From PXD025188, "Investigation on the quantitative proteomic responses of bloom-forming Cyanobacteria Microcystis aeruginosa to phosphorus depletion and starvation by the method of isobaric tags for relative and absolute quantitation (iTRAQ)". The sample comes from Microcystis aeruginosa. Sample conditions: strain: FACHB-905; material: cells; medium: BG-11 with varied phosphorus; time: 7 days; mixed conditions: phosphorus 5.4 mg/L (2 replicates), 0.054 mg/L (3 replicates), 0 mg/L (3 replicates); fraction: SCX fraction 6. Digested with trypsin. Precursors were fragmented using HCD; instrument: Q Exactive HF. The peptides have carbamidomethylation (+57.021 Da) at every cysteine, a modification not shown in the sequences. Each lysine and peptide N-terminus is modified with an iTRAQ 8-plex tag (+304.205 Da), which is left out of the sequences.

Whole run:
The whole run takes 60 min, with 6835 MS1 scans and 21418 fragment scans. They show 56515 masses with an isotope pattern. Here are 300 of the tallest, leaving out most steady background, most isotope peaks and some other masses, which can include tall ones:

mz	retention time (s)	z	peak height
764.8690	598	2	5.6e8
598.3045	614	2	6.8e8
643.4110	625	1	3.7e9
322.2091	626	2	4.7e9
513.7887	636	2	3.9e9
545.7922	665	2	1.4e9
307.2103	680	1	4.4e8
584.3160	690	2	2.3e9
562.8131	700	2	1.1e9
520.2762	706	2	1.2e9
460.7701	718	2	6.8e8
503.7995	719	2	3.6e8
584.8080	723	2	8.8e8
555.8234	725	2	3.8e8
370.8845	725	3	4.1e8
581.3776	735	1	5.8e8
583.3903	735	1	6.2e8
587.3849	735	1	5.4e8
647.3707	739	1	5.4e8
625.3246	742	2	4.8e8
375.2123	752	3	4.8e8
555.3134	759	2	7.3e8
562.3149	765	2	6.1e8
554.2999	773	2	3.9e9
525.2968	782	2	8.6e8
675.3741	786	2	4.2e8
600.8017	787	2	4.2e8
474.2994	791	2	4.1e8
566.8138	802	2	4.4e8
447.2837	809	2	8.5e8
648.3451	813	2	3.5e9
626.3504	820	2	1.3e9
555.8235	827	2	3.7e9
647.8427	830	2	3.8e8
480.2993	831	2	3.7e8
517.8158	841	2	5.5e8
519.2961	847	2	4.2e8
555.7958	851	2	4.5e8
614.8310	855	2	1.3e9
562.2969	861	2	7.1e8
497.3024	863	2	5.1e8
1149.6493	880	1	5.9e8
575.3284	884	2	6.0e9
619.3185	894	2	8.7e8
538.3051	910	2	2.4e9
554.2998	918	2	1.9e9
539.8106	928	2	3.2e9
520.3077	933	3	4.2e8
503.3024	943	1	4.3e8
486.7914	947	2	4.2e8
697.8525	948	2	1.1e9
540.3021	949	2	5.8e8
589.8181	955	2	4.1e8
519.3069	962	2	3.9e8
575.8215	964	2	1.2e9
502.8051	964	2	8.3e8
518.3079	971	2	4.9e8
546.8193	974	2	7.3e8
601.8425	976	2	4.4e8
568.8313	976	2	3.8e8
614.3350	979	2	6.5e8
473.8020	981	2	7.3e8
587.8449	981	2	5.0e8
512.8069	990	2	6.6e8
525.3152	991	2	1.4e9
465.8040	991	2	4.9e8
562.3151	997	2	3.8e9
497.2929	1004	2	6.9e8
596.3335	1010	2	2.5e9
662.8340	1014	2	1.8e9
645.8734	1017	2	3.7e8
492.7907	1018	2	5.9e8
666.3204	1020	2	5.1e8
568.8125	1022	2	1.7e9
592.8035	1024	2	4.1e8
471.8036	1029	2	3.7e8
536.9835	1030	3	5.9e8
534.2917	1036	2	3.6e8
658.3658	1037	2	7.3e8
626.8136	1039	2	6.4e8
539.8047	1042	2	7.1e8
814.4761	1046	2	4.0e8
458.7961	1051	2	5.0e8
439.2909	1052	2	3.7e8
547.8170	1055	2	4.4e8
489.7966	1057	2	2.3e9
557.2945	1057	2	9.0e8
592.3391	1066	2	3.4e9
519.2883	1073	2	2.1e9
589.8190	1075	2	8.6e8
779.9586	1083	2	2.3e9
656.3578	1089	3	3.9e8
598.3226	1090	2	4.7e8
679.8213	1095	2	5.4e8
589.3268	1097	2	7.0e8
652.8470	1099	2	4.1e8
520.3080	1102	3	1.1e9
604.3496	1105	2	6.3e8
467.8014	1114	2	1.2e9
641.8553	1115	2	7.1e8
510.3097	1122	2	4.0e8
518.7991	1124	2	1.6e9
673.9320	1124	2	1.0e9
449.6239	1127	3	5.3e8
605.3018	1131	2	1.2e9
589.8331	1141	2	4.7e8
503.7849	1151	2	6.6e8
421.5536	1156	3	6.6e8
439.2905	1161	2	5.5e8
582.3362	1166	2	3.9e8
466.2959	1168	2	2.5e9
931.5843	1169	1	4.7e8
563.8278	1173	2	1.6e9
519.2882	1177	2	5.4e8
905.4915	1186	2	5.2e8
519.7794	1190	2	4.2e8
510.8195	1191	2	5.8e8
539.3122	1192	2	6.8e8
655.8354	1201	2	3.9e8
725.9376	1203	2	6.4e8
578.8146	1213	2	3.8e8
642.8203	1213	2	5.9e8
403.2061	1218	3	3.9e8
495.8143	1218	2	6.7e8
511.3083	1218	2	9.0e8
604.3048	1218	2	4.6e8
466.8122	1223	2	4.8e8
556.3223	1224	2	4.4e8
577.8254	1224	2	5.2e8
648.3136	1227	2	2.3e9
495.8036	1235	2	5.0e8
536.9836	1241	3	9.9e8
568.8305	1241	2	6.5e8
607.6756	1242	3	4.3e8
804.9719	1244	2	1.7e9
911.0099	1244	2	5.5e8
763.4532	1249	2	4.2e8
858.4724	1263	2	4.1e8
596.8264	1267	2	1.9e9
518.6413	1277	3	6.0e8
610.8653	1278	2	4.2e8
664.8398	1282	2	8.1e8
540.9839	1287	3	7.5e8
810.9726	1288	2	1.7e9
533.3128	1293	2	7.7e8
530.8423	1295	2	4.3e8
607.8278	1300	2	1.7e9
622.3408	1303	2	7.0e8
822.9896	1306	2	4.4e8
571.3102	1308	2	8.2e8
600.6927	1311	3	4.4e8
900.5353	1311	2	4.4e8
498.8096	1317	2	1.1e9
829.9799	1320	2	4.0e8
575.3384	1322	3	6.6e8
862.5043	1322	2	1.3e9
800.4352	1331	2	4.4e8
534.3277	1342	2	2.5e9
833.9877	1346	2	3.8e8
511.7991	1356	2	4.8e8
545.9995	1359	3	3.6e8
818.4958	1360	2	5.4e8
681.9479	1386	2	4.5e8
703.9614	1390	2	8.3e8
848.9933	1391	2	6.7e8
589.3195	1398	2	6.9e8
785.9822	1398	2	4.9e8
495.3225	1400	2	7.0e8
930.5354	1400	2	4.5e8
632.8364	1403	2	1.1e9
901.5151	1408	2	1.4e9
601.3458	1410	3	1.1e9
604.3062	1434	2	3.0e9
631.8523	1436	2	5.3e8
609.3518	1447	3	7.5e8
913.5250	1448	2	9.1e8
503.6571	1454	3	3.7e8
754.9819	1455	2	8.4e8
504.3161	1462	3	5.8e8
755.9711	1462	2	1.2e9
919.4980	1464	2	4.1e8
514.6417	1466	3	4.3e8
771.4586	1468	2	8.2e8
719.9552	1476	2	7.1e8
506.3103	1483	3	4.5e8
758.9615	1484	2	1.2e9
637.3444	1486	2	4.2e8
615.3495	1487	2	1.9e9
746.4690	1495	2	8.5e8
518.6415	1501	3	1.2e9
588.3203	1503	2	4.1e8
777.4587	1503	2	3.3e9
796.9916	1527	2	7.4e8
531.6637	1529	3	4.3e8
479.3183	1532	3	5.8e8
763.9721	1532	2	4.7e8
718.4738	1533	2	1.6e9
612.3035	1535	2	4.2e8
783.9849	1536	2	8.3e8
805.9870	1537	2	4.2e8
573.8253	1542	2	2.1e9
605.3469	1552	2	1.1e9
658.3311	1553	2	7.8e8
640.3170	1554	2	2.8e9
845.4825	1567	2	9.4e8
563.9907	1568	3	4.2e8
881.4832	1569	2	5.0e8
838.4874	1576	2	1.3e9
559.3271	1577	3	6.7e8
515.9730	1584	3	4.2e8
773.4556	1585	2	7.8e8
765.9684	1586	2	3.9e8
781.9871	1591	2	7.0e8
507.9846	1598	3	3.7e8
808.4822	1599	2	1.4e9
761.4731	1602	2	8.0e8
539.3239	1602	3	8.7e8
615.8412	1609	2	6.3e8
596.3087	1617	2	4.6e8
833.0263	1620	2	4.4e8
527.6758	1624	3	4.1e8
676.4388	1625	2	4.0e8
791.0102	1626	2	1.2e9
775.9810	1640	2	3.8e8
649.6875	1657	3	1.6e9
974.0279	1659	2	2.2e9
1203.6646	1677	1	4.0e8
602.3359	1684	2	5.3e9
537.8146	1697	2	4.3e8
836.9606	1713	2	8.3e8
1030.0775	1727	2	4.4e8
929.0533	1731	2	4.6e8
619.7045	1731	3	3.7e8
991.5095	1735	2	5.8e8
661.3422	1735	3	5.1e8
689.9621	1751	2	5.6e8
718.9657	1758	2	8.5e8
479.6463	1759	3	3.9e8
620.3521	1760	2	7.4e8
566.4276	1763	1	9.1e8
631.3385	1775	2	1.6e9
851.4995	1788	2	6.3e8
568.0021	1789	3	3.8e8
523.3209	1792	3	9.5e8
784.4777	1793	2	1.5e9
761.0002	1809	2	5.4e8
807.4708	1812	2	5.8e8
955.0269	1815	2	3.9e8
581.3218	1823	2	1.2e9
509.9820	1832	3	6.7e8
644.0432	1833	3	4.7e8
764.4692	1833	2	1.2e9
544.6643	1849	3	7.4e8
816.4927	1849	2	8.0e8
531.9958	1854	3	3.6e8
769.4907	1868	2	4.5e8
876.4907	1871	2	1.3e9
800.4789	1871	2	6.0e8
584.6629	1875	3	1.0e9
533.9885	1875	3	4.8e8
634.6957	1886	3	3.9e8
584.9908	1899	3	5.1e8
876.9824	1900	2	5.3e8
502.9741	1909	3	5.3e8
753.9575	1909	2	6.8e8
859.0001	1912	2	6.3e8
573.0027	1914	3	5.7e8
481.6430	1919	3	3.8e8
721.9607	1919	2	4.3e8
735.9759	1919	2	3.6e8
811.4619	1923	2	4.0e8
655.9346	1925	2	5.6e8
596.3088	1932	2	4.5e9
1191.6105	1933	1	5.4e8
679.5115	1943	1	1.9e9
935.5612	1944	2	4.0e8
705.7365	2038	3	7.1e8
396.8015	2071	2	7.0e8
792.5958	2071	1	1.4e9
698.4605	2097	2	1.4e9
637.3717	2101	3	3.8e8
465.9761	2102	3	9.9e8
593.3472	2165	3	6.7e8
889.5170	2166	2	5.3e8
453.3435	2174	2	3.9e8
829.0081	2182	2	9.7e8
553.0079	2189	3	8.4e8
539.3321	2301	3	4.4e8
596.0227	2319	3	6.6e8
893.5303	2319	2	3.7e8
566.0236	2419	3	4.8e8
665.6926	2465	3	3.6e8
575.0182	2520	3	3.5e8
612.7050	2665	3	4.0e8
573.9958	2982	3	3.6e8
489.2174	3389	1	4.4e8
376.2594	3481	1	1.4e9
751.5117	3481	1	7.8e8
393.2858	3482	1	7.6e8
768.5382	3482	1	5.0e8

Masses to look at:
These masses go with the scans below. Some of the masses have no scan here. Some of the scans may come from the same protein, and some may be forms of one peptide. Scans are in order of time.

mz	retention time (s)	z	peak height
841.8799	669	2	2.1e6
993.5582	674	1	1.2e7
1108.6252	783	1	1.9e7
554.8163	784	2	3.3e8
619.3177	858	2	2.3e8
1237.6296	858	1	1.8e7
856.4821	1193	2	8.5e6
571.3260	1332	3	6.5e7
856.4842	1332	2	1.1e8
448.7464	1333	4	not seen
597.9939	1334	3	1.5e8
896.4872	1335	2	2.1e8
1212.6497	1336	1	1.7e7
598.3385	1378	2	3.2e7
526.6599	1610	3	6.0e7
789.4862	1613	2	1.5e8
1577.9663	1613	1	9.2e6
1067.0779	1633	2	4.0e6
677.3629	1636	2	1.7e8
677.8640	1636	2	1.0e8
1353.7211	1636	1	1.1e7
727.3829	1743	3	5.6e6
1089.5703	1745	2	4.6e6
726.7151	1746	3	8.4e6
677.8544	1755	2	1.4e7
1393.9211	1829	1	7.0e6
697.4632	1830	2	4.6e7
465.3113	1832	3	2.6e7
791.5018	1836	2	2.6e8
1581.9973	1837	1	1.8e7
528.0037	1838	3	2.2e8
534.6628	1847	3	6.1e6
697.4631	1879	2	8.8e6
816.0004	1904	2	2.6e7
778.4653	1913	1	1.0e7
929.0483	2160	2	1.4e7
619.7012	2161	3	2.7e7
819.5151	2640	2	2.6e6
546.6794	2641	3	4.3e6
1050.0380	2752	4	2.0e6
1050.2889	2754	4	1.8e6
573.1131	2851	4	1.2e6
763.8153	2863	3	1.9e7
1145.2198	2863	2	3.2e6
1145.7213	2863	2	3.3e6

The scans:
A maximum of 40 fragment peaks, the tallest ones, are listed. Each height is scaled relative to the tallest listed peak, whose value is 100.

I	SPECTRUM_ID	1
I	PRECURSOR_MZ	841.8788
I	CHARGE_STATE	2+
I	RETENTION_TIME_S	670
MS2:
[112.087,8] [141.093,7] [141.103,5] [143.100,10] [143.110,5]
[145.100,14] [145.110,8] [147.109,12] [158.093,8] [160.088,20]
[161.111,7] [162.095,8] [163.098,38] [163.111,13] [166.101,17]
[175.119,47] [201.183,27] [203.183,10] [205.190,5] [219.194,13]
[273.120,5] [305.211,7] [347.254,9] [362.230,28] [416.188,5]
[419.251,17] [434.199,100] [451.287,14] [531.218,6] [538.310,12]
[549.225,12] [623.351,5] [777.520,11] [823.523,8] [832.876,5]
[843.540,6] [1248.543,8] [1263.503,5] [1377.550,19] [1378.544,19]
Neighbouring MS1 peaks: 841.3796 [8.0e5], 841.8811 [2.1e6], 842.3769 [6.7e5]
Interpretation: GGPNNCTGAN[Deamidated]GSDR isolated at M+1 [tentative]
Identified fragments: 112.087 immonium R-NH3, 158.093 y1-NH3, 175.119 y1, 273.120 y2-NH3, 305.211 tag ion, 362.230 b1, 416.188 y4-H2O, 419.251 b2, 434.199 y4, 531.218 y5-H2O, 549.225 y5, 832.876 parent-NH3²⁺, 1248.543 b10, 1263.503 y12

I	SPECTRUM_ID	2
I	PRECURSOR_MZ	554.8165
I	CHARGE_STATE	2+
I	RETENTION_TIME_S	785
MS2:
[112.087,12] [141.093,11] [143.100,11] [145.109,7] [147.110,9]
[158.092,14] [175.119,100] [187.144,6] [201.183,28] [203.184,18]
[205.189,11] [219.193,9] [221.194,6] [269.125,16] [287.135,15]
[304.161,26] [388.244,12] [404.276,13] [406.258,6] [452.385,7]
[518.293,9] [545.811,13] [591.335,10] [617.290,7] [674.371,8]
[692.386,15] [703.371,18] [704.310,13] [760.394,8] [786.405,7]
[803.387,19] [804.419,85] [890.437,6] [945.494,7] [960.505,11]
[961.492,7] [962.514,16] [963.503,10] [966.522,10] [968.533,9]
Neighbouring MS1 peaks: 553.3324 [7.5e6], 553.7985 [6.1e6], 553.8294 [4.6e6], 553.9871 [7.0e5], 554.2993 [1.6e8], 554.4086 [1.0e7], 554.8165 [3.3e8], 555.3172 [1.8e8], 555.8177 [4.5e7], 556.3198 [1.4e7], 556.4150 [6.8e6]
Interpretation: TGQTIER [confident]
Identified fragments: 112.087 immonium R-NH3, 158.092 y1-NH3, 175.119 y1, 287.135 y2-NH3, 304.161 y2, 406.258 b1, 518.293 y4, 545.811 parent-H2O²⁺, 591.335 b3, 674.371 b4-H2O, 692.386 b4, 703.371 y6

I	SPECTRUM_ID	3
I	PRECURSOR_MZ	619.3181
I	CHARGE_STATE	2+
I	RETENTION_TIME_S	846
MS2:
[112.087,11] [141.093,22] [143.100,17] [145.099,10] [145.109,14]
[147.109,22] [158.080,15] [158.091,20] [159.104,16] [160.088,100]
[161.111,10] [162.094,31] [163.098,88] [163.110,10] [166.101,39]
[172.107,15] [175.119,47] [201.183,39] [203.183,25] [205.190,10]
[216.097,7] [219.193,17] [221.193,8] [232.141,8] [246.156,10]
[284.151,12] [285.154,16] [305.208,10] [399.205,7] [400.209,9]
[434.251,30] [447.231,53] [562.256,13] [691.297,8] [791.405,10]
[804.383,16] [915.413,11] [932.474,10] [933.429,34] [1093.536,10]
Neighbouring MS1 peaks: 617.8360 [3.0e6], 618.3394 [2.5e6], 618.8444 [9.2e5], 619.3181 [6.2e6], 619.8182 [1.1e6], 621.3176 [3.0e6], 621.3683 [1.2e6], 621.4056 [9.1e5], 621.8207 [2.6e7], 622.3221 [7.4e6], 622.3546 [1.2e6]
Interpretation: ELEDSQGR [confident]
Identified fragments: 112.087 immonium R-NH3, 158.091 y1-NH3, 175.119 y1, 232.141 y2, 434.251 b1, 447.231 y4, 562.256 y5, 691.297 y6, 791.405 b4, 804.383 y7

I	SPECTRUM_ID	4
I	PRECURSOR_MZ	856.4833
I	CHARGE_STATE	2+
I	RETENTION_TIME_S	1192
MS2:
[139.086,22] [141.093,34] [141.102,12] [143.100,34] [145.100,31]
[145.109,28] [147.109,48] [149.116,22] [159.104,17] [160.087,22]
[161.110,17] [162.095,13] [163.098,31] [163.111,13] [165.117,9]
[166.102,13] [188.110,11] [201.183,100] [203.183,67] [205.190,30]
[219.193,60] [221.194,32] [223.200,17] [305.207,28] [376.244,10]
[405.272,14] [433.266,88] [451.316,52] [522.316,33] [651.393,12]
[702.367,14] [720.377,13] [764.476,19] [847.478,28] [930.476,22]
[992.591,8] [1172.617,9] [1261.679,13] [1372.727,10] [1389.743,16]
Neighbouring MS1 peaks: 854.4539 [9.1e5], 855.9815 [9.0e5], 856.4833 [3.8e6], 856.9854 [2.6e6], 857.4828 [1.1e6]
Interpretation: QATDIDIEAK [confident]
Identified fragments: 405.272 a1, 433.266 b1, 451.316 y1, 651.393 y3, 702.367 b4-H2O, 720.377 b4, 764.476 y4, 847.478 parent-H2O²⁺, 930.476 b6-H2O, 992.591 y6, 1261.679 y9-H2O

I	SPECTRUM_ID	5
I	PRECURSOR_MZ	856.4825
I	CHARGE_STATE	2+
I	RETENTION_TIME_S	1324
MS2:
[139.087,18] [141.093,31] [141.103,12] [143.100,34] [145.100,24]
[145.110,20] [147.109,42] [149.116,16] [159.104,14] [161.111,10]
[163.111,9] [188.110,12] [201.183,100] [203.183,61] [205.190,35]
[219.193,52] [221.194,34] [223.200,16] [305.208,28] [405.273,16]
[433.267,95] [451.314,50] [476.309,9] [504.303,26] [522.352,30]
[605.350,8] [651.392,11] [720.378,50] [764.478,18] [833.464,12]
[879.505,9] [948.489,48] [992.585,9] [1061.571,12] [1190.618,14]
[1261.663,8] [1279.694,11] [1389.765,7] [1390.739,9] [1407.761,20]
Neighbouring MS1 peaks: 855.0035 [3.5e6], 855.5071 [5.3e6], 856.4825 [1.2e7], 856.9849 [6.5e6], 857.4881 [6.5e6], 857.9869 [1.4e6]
Same precursor as scan 4, but 2 min later. Shared peaks include that scan's b1, b4, y1, y3, y4 and y6.
Interpretation: QATDIDIEAK [confident]
Identified fragments: 305.208 tag ion, 405.273 a1, 433.267 b1, 451.314 y1, 476.309 a2, 504.303 b2, 522.352 y2, 605.350 b3, 651.392 y3, 720.378 b4, 764.478 y4, 833.464 b5, 879.505 y5, 948.489 b6, 992.585 y6, 1061.571 b7, 1190.618 b8, 1261.663 b9, 1279.694 y9

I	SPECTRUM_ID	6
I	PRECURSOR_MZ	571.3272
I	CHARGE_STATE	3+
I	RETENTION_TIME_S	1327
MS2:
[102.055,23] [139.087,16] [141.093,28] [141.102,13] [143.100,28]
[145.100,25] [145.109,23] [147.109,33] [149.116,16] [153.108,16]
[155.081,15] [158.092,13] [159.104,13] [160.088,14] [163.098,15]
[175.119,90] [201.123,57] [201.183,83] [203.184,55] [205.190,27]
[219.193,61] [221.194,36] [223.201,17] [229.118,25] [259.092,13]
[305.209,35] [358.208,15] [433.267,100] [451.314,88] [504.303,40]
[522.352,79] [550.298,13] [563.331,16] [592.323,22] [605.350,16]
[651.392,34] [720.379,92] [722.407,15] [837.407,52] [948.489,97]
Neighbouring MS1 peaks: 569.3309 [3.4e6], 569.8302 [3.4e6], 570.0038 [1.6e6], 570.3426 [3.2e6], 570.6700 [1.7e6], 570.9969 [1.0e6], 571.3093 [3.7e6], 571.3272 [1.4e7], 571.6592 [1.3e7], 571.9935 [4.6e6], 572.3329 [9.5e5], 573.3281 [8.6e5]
The same neutral mass as scan 4, at another charge, but 2 min later. Recurring here: that scan's b1, b4, y1 and y3.
Interpretation: QATDIDIEAK [confident]
Identified fragments: 102.055 immonium E, 305.209 tag ion, 433.267 b1, 451.314 y1, 504.303 b2, 522.352 y2, 605.350 b3, 651.392 y3, 720.379 b4, 948.489 b6

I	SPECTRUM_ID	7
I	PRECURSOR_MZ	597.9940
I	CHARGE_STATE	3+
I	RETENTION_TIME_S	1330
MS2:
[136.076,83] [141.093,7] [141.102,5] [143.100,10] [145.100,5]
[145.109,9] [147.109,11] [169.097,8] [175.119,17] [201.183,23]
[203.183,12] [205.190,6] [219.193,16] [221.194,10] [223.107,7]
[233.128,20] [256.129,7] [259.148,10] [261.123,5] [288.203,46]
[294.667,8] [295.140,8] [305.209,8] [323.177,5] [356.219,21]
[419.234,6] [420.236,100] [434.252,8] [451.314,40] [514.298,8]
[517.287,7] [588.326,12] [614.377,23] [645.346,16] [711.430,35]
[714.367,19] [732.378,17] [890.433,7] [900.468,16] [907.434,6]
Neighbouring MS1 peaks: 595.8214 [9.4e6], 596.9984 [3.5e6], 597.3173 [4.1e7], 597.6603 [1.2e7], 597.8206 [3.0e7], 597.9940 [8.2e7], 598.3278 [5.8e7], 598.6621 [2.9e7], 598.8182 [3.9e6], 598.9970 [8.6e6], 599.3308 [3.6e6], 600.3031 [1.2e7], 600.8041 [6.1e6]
Interpretation: DPAGSVSYPYK [confident]
Identified fragments: 136.076 immonium Y, 141.102 int. PA-CO, 169.097 int. PA, 233.128 int. YP-CO, 261.123 int. YP, 305.209 tag ion, 356.219 y3²⁺, 420.236 b1, 451.314 y1, 517.287 b2, 588.326 b3, 614.377 y2, 645.346 b4, 711.430 y3, 714.367 b5-H2O, 732.378 b5, 900.468 b7-H2O

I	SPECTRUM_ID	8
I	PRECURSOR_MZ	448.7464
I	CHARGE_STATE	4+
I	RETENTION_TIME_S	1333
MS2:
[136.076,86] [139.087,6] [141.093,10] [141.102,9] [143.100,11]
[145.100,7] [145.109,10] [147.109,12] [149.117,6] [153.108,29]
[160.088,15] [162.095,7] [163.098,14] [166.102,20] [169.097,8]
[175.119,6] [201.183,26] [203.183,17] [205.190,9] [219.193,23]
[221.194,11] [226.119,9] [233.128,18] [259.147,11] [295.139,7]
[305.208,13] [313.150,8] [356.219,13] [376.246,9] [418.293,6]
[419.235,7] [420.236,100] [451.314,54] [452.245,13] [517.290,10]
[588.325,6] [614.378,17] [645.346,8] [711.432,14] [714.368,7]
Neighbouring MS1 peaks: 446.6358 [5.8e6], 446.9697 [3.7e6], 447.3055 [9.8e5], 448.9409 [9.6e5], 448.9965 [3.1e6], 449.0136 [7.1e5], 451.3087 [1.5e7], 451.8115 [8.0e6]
The same neutral mass as scan 7, in a different charge state and at about the same time. Shared peaks include that scan's b1, b2, b3, b4, y1, y2, y3 and y3²⁺.
Interpretation: DPAGSVSYPYK [confident]
Identified fragments: 136.076 immonium Y, 141.102 int. PA-CO, 169.097 int. PA, 226.119 int. PAG, 305.208 tag ion, 313.150 int. PAGS, 356.219 y3²⁺, 420.236 b1, 451.314 y1, 517.290 b2, 588.325 b3, 614.378 y2, 645.346 b4, 711.432 y3, 714.368 b5-H2O

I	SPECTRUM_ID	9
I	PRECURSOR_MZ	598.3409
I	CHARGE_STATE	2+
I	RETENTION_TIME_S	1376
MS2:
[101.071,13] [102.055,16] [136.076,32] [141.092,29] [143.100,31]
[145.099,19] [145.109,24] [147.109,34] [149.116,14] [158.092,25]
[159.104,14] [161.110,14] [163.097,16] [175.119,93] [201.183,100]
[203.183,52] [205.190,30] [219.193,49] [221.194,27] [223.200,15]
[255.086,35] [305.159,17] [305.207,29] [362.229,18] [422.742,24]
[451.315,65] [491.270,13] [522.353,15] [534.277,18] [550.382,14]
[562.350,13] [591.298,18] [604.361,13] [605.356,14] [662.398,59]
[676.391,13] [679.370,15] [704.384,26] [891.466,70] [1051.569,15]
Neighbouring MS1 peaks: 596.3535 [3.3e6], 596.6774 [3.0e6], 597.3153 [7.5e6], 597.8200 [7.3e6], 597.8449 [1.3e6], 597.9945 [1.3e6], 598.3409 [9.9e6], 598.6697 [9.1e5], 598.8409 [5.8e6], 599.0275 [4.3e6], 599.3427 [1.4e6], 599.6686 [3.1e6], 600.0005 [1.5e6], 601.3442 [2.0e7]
Interpretation: GGDGIVAFR [confident]
Identified fragments: 158.092 y1-NH3, 175.119 y1, 305.159 y2-NH3, 362.229 b1, 534.277 b3, 591.298 b4, 662.398 y6, 676.391 a5, 704.384 b5

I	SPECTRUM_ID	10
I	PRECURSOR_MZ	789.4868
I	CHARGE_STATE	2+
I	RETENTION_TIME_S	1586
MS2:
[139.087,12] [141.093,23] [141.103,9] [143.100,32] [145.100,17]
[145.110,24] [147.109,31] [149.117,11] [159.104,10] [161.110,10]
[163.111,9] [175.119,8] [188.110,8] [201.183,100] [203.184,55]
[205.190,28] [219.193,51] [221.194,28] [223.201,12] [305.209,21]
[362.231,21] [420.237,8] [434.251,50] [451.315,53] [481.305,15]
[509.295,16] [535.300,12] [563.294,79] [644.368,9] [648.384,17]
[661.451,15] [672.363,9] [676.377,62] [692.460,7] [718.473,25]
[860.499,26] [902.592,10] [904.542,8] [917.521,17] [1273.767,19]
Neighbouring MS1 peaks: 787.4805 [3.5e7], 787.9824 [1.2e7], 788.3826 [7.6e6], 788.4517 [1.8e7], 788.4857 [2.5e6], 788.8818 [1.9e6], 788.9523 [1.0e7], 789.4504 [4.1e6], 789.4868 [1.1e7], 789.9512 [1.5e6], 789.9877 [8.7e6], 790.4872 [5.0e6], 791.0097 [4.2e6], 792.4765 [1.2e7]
Interpretation: EEIIAGPLK [confident]
Identified fragments: 305.209 tag ion, 434.251 b1, 451.315 y1, 535.300 a2, 563.294 b2, 648.384 a3, 661.451 y3, 676.377 b3, 718.473 y4, 860.499 b5, 902.592 y6, 917.521 b6

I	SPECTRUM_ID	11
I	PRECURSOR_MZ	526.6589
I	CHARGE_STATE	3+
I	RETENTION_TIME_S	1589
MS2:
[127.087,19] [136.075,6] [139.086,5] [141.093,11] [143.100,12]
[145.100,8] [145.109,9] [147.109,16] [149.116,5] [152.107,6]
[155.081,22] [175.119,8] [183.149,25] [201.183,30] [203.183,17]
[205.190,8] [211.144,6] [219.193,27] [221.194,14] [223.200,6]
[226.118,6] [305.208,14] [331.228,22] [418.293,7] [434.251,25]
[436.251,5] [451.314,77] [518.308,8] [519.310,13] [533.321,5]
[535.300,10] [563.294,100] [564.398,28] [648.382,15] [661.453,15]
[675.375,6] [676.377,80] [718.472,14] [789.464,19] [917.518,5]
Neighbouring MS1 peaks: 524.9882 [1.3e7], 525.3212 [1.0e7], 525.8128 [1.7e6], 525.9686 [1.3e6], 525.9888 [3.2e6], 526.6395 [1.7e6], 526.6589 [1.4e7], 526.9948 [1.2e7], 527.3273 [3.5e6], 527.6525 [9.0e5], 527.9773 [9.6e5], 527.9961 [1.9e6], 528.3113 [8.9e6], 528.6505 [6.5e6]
The same neutral mass as scan 10, at another charge and at about the same time. Recurring here: scan 10's b1, b2, b3, b6, y1, y3 and y4.
Interpretation: EEIIAGPLK [confident]
Identified fragments: 127.087 int. GP-CO, 155.081 int. GP, 183.149 int. PL-CO, 211.144 int. PL, 226.118 int. AGP, 305.208 tag ion, 331.228 y3²⁺, 434.251 b1, 451.314 y1, 535.300 a2, 563.294 b2, 564.398 y2, 648.382 a3, 661.453 y3, 676.377 b3, 718.472 y4, 789.464 b4, 917.518 b6

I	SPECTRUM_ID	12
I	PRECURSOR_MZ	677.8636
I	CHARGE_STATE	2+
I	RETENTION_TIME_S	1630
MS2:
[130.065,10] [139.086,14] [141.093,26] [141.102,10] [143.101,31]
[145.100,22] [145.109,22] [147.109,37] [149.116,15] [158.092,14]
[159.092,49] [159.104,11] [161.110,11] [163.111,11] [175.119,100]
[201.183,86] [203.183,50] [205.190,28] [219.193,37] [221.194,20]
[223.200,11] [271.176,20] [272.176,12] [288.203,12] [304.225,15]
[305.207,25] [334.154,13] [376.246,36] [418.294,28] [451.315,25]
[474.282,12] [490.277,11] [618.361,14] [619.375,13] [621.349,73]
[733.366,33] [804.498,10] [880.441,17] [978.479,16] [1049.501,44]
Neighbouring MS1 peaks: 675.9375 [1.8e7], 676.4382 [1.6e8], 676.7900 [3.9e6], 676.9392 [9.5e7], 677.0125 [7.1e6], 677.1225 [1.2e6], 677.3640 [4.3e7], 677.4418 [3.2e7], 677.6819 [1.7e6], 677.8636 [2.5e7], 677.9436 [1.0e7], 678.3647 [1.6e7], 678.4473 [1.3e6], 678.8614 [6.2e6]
Interpretation: ANQDFWIR isolated at M+1 [confident]
Identified fragments: 158.092 y1-NH3, 159.092 immonium W, 175.119 y1, 271.176 y2-NH3, 288.203 y2, 334.154 int. FW, 376.246 b1, 474.282 y3, 621.349 y4, 880.441 b5, 978.479 y7, 1049.501 b6-NH3

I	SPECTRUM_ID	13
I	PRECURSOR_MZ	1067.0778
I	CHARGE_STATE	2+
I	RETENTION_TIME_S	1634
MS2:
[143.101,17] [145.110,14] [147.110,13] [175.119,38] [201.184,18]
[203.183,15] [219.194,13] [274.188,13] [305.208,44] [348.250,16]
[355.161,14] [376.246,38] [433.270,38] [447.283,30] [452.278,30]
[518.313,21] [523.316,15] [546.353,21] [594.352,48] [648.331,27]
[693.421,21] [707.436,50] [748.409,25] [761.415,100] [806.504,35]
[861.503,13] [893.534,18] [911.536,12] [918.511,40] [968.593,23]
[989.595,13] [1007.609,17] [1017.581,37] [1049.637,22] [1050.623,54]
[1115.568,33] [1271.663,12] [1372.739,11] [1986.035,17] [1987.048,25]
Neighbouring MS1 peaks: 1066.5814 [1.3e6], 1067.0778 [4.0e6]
Interpretation: AAATELGVPAADIPTSTSR isolated at M+1 [confident]
Identified fragments: 175.119 y1, 348.250 a1, 355.161 int. PAAD, 376.246 b1, 447.283 b2, 648.331 y6, 748.409 b5, 761.415 y7, 861.503 b6, 918.511 b7, 989.595 a8, 1017.581 b8, 1115.568 y11, 1271.663 y13

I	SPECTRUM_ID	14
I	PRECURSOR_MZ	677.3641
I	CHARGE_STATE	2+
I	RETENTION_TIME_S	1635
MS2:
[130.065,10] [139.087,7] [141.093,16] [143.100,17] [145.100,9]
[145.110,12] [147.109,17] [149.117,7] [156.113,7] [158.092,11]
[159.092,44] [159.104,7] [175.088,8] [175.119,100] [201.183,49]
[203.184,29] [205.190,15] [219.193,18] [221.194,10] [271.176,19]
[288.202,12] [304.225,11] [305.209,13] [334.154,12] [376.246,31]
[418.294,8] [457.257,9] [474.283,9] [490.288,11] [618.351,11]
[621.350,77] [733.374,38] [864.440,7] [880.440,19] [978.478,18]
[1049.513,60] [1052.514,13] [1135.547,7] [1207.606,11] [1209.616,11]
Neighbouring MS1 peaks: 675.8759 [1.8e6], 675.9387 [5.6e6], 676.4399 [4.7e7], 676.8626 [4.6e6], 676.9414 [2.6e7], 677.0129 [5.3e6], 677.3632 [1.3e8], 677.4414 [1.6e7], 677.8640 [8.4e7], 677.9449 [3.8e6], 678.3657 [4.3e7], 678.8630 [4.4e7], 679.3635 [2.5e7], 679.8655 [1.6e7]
Interpretation: ANQDFWIR [confident]
Identified fragments: 158.092 y1-NH3, 159.092 immonium W, 175.119 y1, 271.176 y2-NH3, 288.202 y2, 334.154 int. FW, 376.246 b1, 457.257 y3-NH3, 474.283 y3, 490.288 b2, 618.351 b3, 621.350 y4, 733.374 b4, 864.440 y6, 880.440 b5, 978.478 y7, 1049.513 b6-NH3

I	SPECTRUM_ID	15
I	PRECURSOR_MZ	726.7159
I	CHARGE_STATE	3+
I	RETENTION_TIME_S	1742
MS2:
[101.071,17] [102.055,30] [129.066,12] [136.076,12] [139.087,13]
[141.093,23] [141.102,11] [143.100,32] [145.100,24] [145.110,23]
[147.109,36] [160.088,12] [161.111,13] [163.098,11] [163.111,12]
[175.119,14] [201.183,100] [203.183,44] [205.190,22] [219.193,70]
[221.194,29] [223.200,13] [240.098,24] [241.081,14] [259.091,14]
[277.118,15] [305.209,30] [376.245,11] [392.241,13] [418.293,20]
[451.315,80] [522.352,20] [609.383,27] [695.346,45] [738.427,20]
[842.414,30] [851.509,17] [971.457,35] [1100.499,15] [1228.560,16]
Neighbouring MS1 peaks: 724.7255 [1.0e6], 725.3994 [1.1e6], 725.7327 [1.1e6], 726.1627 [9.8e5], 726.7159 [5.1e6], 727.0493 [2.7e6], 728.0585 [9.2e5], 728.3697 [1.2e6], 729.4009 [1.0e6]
Interpretation: SSSEFEEQVIESAK [confident]
Identified fragments: 101.071 immonium Q, 102.055 immonium E, 305.209 tag ion, 392.241 b1, 451.315 y1, 522.352 y2, 609.383 y3, 695.346 b4, 738.427 y4, 842.414 b5, 851.509 y5, 971.457 b6, 1100.499 b7, 1228.560 b8

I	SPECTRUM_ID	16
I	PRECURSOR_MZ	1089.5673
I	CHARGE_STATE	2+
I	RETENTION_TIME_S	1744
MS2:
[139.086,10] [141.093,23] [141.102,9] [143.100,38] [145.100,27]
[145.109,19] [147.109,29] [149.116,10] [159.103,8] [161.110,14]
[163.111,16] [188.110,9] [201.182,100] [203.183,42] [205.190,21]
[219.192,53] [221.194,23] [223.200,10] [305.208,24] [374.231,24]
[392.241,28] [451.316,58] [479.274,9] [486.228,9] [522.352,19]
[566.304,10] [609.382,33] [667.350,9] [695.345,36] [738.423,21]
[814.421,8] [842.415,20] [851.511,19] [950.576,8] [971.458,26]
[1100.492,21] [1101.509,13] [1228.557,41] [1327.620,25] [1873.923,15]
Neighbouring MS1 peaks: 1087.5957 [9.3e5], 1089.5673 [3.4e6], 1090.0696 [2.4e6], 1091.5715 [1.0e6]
The same neutral mass as scan 15, at another charge and at about the same time. The peaks in common include scan 15's b6, b7, b8, y1, y2, y3, y4 and y5.
Interpretation: SSSEFEEQVIESAK [confident]
Identified fragments: 305.208 tag ion, 392.241 b1, 451.316 y1, 479.274 b2, 522.352 y2, 566.304 b3, 609.382 y3, 667.350 a4, 695.345 b4, 738.423 y4, 814.421 a5, 842.415 b5, 851.511 y5, 950.576 y6, 971.458 b6, 1100.492 b7, 1228.557 b8, 1327.620 b9

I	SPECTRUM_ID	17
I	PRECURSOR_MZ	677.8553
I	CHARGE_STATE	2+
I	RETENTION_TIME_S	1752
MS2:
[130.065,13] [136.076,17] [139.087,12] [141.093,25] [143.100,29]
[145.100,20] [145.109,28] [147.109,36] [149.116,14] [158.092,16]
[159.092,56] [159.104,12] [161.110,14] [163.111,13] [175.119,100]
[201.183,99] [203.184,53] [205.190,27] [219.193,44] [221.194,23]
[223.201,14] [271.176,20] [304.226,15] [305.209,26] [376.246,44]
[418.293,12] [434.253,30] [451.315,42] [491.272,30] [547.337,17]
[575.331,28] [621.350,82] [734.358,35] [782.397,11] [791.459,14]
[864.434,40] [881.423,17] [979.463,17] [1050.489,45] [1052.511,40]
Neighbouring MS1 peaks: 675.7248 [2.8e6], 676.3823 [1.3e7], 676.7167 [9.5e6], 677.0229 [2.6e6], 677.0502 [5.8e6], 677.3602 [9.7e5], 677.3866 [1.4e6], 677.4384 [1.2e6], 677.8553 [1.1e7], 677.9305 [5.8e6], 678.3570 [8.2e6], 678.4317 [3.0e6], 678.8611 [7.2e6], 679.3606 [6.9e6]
Against scan 14, this peptide measures about 0.98 Da heavier. The peaks in common include that scan's b1, y1, y4 and y6. Shifted by that mass: that scan's b2 to 491.272, b4 to 734.358, b5 to 881.423, y7 to 979.463.
Interpretation: AN[Deamidated]QDFWIR [confident]
Identified fragments: 158.092 y1-NH3, 159.092 immonium W, 175.119 y1, 271.176 y2-NH3, 305.209 tag ion, 376.246 b1, 491.272 b2, 621.350 y4, 734.358 b4, 864.434 y6, 881.423 b5, 979.463 y7, 1050.489 b6-NH3

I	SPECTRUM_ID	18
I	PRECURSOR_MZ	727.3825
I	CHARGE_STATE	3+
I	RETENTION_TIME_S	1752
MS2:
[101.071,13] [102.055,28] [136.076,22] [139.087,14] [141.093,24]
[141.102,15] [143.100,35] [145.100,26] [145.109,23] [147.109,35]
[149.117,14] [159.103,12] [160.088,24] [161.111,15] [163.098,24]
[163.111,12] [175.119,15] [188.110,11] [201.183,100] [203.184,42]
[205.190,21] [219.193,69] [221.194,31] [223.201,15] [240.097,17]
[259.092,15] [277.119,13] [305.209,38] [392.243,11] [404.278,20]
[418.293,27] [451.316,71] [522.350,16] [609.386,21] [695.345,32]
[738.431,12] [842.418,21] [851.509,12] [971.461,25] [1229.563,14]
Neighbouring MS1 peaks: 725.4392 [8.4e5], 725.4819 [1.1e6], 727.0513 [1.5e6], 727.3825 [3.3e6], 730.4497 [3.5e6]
Interpretation: SSSEFEEQVIESAK isolated at M+2 [fairly confident]; else SSSEFEEQ[Deamidated]VIESAK isolated at M+1 [doubtful]
A deamidated peptide is hard to tell from a heavier isotope of the unmodified one.
Identified fragments (top candidate): 101.071 immonium Q, 102.055 immonium E, 305.209 tag ion, 392.243 b1, 451.316 y1, 522.350 y2, 609.386 y3, 695.345 b4, 738.431 y4, 842.418 b5, 851.509 y5, 971.461 b6

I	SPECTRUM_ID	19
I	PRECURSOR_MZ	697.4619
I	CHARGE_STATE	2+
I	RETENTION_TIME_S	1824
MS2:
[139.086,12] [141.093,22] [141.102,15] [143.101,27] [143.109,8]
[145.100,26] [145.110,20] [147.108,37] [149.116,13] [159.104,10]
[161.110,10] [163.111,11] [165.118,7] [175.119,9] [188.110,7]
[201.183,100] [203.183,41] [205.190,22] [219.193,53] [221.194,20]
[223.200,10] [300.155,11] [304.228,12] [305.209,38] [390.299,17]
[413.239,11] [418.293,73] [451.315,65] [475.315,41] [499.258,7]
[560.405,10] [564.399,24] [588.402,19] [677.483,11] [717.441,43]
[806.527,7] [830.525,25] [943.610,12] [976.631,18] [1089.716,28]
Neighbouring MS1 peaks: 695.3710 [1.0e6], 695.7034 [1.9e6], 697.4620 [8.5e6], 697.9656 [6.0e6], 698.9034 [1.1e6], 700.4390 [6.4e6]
Interpretation: AVIEILK [fairly confident]
Identified fragments: 305.209 tag ion, 451.315 y1, 475.315 b2, 560.405 a3, 564.399 y2, 588.402 b3, 677.483 y3, 717.441 b4, 806.527 y4, 830.525 b5, 943.610 b6

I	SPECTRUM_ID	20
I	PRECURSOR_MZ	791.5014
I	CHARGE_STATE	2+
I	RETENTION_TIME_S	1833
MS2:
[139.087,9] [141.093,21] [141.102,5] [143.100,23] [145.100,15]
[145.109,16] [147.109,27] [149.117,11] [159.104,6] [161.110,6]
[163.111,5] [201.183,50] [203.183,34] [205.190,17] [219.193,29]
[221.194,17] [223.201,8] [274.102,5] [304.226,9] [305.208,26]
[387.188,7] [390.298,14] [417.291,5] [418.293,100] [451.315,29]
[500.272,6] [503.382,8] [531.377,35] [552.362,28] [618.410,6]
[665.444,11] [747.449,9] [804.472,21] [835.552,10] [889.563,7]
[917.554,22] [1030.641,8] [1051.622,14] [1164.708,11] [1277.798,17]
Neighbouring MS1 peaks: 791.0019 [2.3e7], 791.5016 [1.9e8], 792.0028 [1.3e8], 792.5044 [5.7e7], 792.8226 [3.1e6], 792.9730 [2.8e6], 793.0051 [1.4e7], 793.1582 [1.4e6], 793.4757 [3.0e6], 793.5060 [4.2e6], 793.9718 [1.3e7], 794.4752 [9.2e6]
Interpretation: LISEGLITK [confident]
Identified fragments: 274.102 int. SEG, 305.208 tag ion, 387.188 int. ISEG, 390.298 a1, 418.293 b1, 451.315 y1, 503.382 a2, 531.377 b2, 552.362 y2, 618.410 b3, 665.444 y3, 747.449 b4, 804.472 b5, 835.552 y5, 889.563 a6, 917.554 b6, 1030.641 b7, 1051.622 y7, 1164.708 y8

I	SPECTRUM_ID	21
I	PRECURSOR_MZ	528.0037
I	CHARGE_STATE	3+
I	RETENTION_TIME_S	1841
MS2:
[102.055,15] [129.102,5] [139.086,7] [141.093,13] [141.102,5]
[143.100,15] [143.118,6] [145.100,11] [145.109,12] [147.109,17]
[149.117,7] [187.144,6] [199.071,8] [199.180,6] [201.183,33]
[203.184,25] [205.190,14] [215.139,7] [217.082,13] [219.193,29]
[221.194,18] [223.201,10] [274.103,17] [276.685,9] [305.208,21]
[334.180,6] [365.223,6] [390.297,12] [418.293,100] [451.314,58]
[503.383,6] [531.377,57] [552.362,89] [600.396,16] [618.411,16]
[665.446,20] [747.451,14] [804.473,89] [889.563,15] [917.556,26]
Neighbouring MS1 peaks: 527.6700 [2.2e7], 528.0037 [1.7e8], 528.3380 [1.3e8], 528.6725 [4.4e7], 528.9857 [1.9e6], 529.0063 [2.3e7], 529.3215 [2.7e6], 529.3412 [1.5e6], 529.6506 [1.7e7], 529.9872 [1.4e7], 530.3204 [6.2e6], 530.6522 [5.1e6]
The same neutral mass as scan 20, in a different charge state and at about the same time. Shared peaks include that scan's b2, b3, b4, b5, b6, y1, y2 and y3.
Interpretation: LISEGLITK [confident]
Identified fragments: 102.055 immonium E, 187.144 int. IT-CO, 199.071 int. SE-H2O, 215.139 int. IT, 217.082 int. SE, 274.103 int. SEG, 276.685 y2²⁺, 305.208 tag ion, 390.297 a1, 418.293 b1, 451.314 y1, 503.383 a2, 531.377 b2, 552.362 y2, 600.396 b3-H2O, 618.411 b3, 665.446 y3, 747.451 b4, 804.473 b5, 889.563 a6, 917.556 b6

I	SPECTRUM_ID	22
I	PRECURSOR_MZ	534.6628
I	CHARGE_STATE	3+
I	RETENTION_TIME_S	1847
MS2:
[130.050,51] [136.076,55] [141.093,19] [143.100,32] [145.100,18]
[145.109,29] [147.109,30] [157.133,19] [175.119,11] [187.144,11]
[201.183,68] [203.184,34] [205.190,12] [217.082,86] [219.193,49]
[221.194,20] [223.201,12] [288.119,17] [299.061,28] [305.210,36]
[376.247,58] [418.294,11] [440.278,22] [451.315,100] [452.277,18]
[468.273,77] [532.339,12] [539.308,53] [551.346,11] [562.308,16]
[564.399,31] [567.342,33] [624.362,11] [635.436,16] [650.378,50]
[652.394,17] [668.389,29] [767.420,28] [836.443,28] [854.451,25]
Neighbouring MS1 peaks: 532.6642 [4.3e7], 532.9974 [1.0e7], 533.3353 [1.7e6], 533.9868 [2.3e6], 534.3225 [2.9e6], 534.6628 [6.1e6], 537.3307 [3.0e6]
Interpretation: AYLDSLAIK [confident]
Identified fragments: 136.076 immonium Y, 305.210 tag ion, 376.247 b1, 451.315 y1, 532.339 y7²⁺, 539.308 b2, 564.399 y2, 635.436 y3, 652.394 b3, 767.420 b4, 836.443 b5-H2O, 854.451 b5

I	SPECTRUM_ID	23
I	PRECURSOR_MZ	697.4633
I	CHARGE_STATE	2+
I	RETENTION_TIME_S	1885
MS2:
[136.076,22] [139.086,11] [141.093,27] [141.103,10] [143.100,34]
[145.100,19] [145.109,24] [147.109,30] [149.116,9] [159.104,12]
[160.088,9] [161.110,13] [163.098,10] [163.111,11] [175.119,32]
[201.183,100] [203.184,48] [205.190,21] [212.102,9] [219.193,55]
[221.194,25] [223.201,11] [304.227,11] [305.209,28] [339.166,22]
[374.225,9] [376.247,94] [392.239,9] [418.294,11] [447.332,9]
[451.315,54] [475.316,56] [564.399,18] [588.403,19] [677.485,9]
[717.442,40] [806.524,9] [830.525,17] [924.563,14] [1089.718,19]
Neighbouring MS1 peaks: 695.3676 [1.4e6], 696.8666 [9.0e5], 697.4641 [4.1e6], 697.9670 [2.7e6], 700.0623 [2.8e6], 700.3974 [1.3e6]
Same precursor as scan 19. Recurring here: scan 19's b2, b3, b4, b5, y1, y2, y3 and y4.
Interpretation: AVIEILK [confident]
Identified fragments: 305.209 tag ion, 376.247 b1, 451.315 y1, 475.316 b2, 564.399 y2, 588.403 b3, 677.485 y3, 717.442 b4, 806.524 y4, 830.525 b5

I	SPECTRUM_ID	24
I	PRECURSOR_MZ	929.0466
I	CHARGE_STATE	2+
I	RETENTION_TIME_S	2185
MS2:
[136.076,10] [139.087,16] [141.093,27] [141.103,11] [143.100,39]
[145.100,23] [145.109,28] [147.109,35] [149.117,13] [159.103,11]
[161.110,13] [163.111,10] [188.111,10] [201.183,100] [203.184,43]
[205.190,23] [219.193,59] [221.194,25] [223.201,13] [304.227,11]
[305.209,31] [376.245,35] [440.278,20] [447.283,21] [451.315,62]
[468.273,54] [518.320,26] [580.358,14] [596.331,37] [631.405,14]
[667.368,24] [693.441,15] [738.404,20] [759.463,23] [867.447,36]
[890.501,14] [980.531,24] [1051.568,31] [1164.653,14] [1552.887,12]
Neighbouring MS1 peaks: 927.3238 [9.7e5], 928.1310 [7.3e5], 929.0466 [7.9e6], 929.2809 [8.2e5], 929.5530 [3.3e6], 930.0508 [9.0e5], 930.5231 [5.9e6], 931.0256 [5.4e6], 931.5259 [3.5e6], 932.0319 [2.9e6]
Interpretation: YQAAELALLEK [confident]
Identified fragments: 136.076 immonium Y, 305.209 tag ion, 440.278 a1, 451.315 y1, 468.273 b1, 580.358 y2, 596.331 b2, 667.368 b3, 693.441 y3, 738.404 b4, 867.447 b5, 980.531 b6, 1051.568 b7, 1164.653 b8

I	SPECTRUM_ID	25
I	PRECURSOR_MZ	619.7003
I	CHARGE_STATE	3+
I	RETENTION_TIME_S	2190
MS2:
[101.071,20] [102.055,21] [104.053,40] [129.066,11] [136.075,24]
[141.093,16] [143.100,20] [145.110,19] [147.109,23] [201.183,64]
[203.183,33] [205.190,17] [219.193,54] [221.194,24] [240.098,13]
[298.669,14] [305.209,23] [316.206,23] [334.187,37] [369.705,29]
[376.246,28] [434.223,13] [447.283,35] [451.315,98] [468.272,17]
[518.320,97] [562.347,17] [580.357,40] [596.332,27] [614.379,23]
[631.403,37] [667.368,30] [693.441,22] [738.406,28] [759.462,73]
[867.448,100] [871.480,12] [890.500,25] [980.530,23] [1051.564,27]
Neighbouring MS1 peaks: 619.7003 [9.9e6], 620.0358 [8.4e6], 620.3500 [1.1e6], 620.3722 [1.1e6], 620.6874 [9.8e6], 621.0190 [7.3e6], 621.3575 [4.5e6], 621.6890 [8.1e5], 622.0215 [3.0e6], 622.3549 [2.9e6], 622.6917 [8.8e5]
Same neutral mass as scan 24, at another charge and at about the same time. Shared peaks include that scan's b3, b4, b5, b6, b7, y1, y2 and y3.
Interpretation: YQAAELALLEK [confident]
Identified fragments: 101.071 immonium Q, 102.055 immonium E, 136.075 immonium Y, 305.209 tag ion, 451.315 y1, 468.272 b1, 562.347 y2-H2O, 580.357 y2, 596.332 b2, 667.368 b3, 693.441 y3, 738.406 b4, 867.448 b5, 980.530 b6, 1051.564 b7

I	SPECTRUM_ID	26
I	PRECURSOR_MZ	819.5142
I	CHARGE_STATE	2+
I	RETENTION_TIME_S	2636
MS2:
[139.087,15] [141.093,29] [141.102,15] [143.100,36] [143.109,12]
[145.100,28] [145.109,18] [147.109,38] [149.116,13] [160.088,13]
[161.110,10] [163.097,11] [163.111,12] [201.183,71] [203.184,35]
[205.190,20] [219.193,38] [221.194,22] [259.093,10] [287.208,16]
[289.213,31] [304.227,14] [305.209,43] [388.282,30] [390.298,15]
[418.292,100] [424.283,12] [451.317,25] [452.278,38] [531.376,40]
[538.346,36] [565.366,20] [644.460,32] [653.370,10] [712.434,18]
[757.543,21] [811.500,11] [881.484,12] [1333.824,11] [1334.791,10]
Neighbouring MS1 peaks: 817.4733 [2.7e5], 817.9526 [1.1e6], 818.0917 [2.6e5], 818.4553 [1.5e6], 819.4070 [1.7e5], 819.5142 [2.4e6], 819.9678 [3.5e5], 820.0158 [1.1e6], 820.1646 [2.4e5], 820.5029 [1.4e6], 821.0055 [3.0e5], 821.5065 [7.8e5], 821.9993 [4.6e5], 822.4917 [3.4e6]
Interpretation: IILLVEDSK [confident]
Identified fragments: 305.209 tag ion, 390.298 a1, 418.292 b1, 451.317 y1, 531.376 b2, 538.346 y2, 644.460 b3, 653.370 y3, 757.543 b4, 881.484 y5

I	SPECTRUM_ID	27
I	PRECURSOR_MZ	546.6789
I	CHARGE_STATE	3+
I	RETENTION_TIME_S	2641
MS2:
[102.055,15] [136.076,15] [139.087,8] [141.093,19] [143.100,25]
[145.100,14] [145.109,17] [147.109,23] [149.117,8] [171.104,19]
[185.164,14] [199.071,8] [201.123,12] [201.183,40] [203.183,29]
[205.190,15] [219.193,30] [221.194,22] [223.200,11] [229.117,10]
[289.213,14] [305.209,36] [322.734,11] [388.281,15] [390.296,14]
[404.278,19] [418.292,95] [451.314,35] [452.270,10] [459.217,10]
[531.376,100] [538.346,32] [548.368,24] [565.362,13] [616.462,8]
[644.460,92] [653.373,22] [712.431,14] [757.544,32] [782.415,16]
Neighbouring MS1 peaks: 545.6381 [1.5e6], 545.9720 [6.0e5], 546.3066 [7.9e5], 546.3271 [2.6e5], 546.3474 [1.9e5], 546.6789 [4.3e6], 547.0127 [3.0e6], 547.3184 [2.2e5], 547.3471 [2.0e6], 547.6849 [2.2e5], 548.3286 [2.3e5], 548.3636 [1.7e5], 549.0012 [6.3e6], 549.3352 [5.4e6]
Same neutral mass as scan 26, at another charge and at about the same time. Recurring here: that scan's b1, b2, b3, b4, y1, y2 and y3.
Interpretation: IILLVEDSK [confident]
Identified fragments: 102.055 immonium E, 201.123 int. VE-CO, 229.117 int. VE, 305.209 tag ion, 390.296 a1, 418.292 b1, 451.314 y1, 531.376 b2, 538.346 y2, 616.462 a3, 644.460 b3, 653.373 y3, 757.544 b4, 782.415 y4

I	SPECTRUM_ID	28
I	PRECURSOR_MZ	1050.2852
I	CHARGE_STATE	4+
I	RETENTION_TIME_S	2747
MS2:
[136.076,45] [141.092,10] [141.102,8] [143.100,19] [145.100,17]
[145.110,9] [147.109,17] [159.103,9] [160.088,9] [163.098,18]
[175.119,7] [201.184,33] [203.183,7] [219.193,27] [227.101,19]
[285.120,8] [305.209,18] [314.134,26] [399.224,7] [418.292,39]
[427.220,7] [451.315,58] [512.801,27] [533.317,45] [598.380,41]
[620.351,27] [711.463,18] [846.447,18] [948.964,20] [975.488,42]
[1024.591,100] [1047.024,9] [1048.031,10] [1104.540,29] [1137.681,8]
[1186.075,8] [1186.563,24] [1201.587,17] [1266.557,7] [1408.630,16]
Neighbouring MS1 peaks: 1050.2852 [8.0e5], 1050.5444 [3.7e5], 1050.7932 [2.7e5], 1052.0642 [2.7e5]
Interpretation: LDSPEEPEYNYVRPVDYCSGASLLVPTELFK isolated at M+2 [fairly confident]
Identified fragments: 136.076 immonium Y, 227.101 int. PE, 305.209 tag ion, 314.134 int. SPE, 418.292 b1, 451.315 y1, 533.317 b2, 598.380 y2, 620.351 b3, 711.463 y3, 846.447 b5, 948.964 b13²⁺, 975.488 b6, 1047.024 b15²⁺, 1104.540 b16²⁺, 1137.681 y7, 1186.075 b17²⁺, 1201.587 b8, 1408.630 b22-NH3²⁺

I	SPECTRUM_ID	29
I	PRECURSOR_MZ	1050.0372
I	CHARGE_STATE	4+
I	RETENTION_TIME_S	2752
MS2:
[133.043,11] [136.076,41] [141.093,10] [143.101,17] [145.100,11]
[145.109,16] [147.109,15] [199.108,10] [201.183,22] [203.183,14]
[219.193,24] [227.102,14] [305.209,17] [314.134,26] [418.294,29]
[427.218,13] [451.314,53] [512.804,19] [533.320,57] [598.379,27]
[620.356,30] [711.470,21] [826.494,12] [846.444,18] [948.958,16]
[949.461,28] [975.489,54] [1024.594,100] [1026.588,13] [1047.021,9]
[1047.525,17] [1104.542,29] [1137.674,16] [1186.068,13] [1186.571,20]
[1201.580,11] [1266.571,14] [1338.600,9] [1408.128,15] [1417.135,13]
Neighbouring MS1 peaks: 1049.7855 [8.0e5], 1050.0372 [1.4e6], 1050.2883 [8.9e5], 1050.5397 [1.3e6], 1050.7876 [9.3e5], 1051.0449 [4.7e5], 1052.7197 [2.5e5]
Interpretation: LDSPEEPEYNYVRPVDYCSGASLLVPTELFK isolated at M+1 [confident]
Identified fragments: 133.043 immonium C(cam), 136.076 immonium Y, 199.108 int. PT, 227.102 int. PE, 305.209 tag ion, 314.134 int. SPE, 418.294 b1, 427.218 int. VPTE, 451.314 y1, 533.320 b2, 598.379 y2, 620.356 b3, 711.470 y3, 846.444 b5, 948.958 b13²⁺, 949.461 b13²⁺ 13C, 975.489 b6, 1047.021 b15²⁺, 1047.525 b15²⁺ 13C, 1104.542 b16²⁺, 1137.674 y7, 1186.068 b17²⁺, 1186.571 b17²⁺ 13C, 1201.580 b8, 1408.128 b22-H2O²⁺, 1417.135 b22²⁺

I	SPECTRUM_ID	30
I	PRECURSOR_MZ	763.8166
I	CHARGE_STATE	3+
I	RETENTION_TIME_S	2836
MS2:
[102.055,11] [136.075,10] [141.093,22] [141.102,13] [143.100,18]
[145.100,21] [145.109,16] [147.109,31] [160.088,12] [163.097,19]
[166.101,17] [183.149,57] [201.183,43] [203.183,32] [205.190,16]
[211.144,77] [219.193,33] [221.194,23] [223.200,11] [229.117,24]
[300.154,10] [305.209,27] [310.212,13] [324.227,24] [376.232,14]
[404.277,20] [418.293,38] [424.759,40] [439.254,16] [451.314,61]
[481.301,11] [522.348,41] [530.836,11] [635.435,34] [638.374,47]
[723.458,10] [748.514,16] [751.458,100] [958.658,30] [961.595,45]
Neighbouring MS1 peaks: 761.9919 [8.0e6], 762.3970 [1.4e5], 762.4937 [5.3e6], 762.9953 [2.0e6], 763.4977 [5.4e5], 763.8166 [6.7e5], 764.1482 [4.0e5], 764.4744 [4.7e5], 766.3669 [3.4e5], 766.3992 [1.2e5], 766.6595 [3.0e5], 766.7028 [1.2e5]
Interpretation: LGYIPIVEAAPLIIAK [confident]
Identified fragments: 102.055 immonium E, 136.075 immonium Y, 300.154 int. VEA, 305.209 tag ion, 310.212 int. PIV, 324.227 int. IPI, 418.293 b1, 439.254 int. PIVE, 451.314 y1, 522.348 y2, 635.435 y3, 638.374 b3, 748.514 y4, 751.458 b4, 958.658 y6, 961.595 b6

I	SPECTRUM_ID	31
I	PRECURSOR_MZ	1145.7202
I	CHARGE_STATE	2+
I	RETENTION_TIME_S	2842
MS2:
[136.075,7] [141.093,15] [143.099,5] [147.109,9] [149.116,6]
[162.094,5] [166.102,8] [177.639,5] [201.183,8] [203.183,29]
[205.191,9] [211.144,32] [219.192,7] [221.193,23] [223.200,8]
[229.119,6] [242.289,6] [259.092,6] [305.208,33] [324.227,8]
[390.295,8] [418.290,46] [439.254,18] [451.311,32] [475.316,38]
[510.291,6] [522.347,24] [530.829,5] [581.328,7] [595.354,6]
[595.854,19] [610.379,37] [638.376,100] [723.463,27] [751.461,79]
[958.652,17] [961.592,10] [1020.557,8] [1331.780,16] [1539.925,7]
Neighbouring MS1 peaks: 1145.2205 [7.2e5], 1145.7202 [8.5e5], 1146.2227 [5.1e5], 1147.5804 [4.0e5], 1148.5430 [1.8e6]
Interpretation: LGYIPIVEAAPLIIAK isolated at M+1 [confident]
Identified fragments: 136.075 immonium Y, 211.144 int. IP, 229.119 int. VE, 305.208 tag ion, 324.227 int. IPI, 390.295 a1, 418.290 b1, 439.254 int. PIVE, 451.311 y1, 475.316 b2, 510.291 int. PIVEA, 522.347 y2, 581.328 int. PIVEAA, 610.379 a3, 638.376 b3, 723.463 a4, 751.461 b4, 958.652 y6, 961.592 b6, 1331.780 b10

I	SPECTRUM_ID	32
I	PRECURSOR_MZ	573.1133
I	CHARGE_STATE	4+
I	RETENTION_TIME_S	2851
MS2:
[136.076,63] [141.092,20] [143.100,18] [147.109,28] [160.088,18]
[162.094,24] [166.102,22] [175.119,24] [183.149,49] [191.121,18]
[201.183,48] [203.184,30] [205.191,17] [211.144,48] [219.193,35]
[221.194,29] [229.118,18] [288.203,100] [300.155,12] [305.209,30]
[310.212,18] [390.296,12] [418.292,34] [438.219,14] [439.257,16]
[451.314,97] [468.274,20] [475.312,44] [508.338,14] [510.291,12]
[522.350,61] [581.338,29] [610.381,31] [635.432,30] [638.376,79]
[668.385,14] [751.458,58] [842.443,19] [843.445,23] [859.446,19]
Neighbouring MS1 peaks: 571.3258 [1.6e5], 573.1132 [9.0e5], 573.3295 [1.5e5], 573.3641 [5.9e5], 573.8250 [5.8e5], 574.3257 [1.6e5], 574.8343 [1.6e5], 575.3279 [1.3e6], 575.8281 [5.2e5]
Same neutral mass as scan 30, at another charge and at about the same time. Shared peaks include that scan's b1, b3, b4, y1, y2 and y3.
Interpretation: LGYIPIVEAAPLIIAK [fairly confident]
Identified fragments: 136.076 immonium Y, 305.209 tag ion, 310.212 int. PIV, 390.296 a1, 418.292 b1, 451.314 y1, 475.312 b2, 510.291 int. PIVEA, 522.350 y2, 610.381 a3, 635.432 y3, 638.376 b3, 751.458 b4

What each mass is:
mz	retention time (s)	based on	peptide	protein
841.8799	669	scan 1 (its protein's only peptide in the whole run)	GGPNNCTGAN[Deamidated]GSDR isolated at M+1 (uncertain)	obg, if the peptide is right (rests on one peptide)
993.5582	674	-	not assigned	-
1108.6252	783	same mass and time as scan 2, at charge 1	TGQTIER	clpP
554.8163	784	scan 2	TGQTIER	clpP
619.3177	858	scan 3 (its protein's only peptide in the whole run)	ELEDSQGR	Uncharacterized protein (B0JVZ0) (rests on one peptide)
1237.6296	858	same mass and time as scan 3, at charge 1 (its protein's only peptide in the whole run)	ELEDSQGR	Uncharacterized protein (B0JVZ0) (rests on one peptide)
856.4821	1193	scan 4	QATDIDIEAK	clpP
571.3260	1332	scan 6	QATDIDIEAK	clpP
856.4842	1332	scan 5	QATDIDIEAK	clpP
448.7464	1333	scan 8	DPAGSVSYPYK	Bicarbonate transport system substrate-binding protein (B0JXJ4)
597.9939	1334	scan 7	DPAGSVSYPYK	Bicarbonate transport system substrate-binding protein (B0JXJ4)
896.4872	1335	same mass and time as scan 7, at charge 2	DPAGSVSYPYK	Bicarbonate transport system substrate-binding protein (B0JXJ4)
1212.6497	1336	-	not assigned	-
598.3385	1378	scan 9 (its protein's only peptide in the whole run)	GGDGIVAFR	obg (rests on one peptide)
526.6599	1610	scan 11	EEIIAGPLK	Bicarbonate transport system substrate-binding protein (B0JXJ4)
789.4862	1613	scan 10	EEIIAGPLK	Bicarbonate transport system substrate-binding protein (B0JXJ4)
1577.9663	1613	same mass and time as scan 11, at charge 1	EEIIAGPLK	Bicarbonate transport system substrate-binding protein (B0JXJ4)
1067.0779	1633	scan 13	AAATELGVPAADIPTSTSR isolated at M+1	Bicarbonate transport system substrate-binding protein (B0JXJ4)
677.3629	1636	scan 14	ANQDFWIR	Bicarbonate transport system substrate-binding protein (B0JXJ4)
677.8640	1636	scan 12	ANQDFWIR isolated at M+1	Bicarbonate transport system substrate-binding protein (B0JXJ4)
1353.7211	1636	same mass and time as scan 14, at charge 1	ANQDFWIR	Bicarbonate transport system substrate-binding protein (B0JXJ4)
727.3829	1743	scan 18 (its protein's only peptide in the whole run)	SSSEFEEQVIESAK isolated at M+2	Glycosyl transferase family 2 (B0JYA3) (rests on one peptide)
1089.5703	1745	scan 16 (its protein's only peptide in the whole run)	SSSEFEEQVIESAK	Glycosyl transferase family 2 (B0JYA3) (rests on one peptide)
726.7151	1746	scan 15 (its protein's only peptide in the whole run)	SSSEFEEQVIESAK	Glycosyl transferase family 2 (B0JYA3) (rests on one peptide)
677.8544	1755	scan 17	AN[Deamidated]QDFWIR	Bicarbonate transport system substrate-binding protein (B0JXJ4)
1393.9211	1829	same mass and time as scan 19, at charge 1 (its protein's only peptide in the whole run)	AVIEILK	Putative peptidase (B0JXE4) (rests on one peptide)
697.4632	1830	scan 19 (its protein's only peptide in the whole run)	AVIEILK	Putative peptidase (B0JXE4) (rests on one peptide)
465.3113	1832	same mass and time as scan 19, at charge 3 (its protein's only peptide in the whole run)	AVIEILK	Putative peptidase (B0JXE4) (rests on one peptide)
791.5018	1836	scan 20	LISEGLITK	Bicarbonate transport system substrate-binding protein (B0JXJ4)
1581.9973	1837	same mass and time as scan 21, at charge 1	LISEGLITK	Bicarbonate transport system substrate-binding protein (B0JXJ4)
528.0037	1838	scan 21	LISEGLITK	Bicarbonate transport system substrate-binding protein (B0JXJ4)
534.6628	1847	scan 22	AYLDSLAIK	Bicarbonate transport system substrate-binding protein (B0JXJ4)
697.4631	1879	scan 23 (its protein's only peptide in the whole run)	AVIEILK	Putative peptidase (B0JXE4) (rests on one peptide)
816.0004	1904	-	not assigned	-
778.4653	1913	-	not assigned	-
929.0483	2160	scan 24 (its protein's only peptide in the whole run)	YQAAELALLEK	chlN (rests on one peptide)
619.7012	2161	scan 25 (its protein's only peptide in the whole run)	YQAAELALLEK	chlN (rests on one peptide)
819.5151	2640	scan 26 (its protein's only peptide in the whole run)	IILLVEDSK	Two-component response regulator (B0JT04) (rests on one peptide)
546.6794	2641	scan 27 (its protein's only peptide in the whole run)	IILLVEDSK	Two-component response regulator (B0JT04) (rests on one peptide)
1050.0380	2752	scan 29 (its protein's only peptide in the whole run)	LDSPEEPEYNYVRPVDYCSGASLLVPTELFK isolated at M+1	Glycosyl transferase family 2 (B0JYA3) (rests on one peptide)
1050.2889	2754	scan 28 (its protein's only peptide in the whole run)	LDSPEEPEYNYVRPVDYCSGASLLVPTELFK isolated at M+2	Glycosyl transferase family 2 (B0JYA3) (rests on one peptide)
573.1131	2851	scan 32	LGYIPIVEAAPLIIAK	Bicarbonate transport system substrate-binding protein (B0JXJ4)
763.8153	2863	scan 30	LGYIPIVEAAPLIIAK	Bicarbonate transport system substrate-binding protein (B0JXJ4)
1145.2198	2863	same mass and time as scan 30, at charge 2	LGYIPIVEAAPLIIAK	Bicarbonate transport system substrate-binding protein (B0JXJ4)
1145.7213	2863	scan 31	LGYIPIVEAAPLIIAK isolated at M+1	Bicarbonate transport system substrate-binding protein (B0JXJ4)

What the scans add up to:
- Scans 2, 4, 5 and 6: 2 peptides of ATP-dependent Clp protease proteolytic subunit (clpP, B0JHX8). These scans cover residues 136-145 and 162-168 of its 199 residues.
- Scans 7, 8, 10, 11, 12, 13, 14, 17, 20, 21, 22, 30, 31 and 32: 7 peptides of Bicarbonate transport system substrate-binding protein (MAE_19990, B0JXJ4). These scans cover residues 65-80, 129-137, 198-205, 326-334, 358-368, 407-425 and 443-451 of its 452 residues.
- Scans 15, 16, 18, 28 and 29: 2 peptides of Glycosyl transferase family 2 (MAE_53190, B0JYA3). These scans cover residues 41-54 and 212-242 of its 708 residues.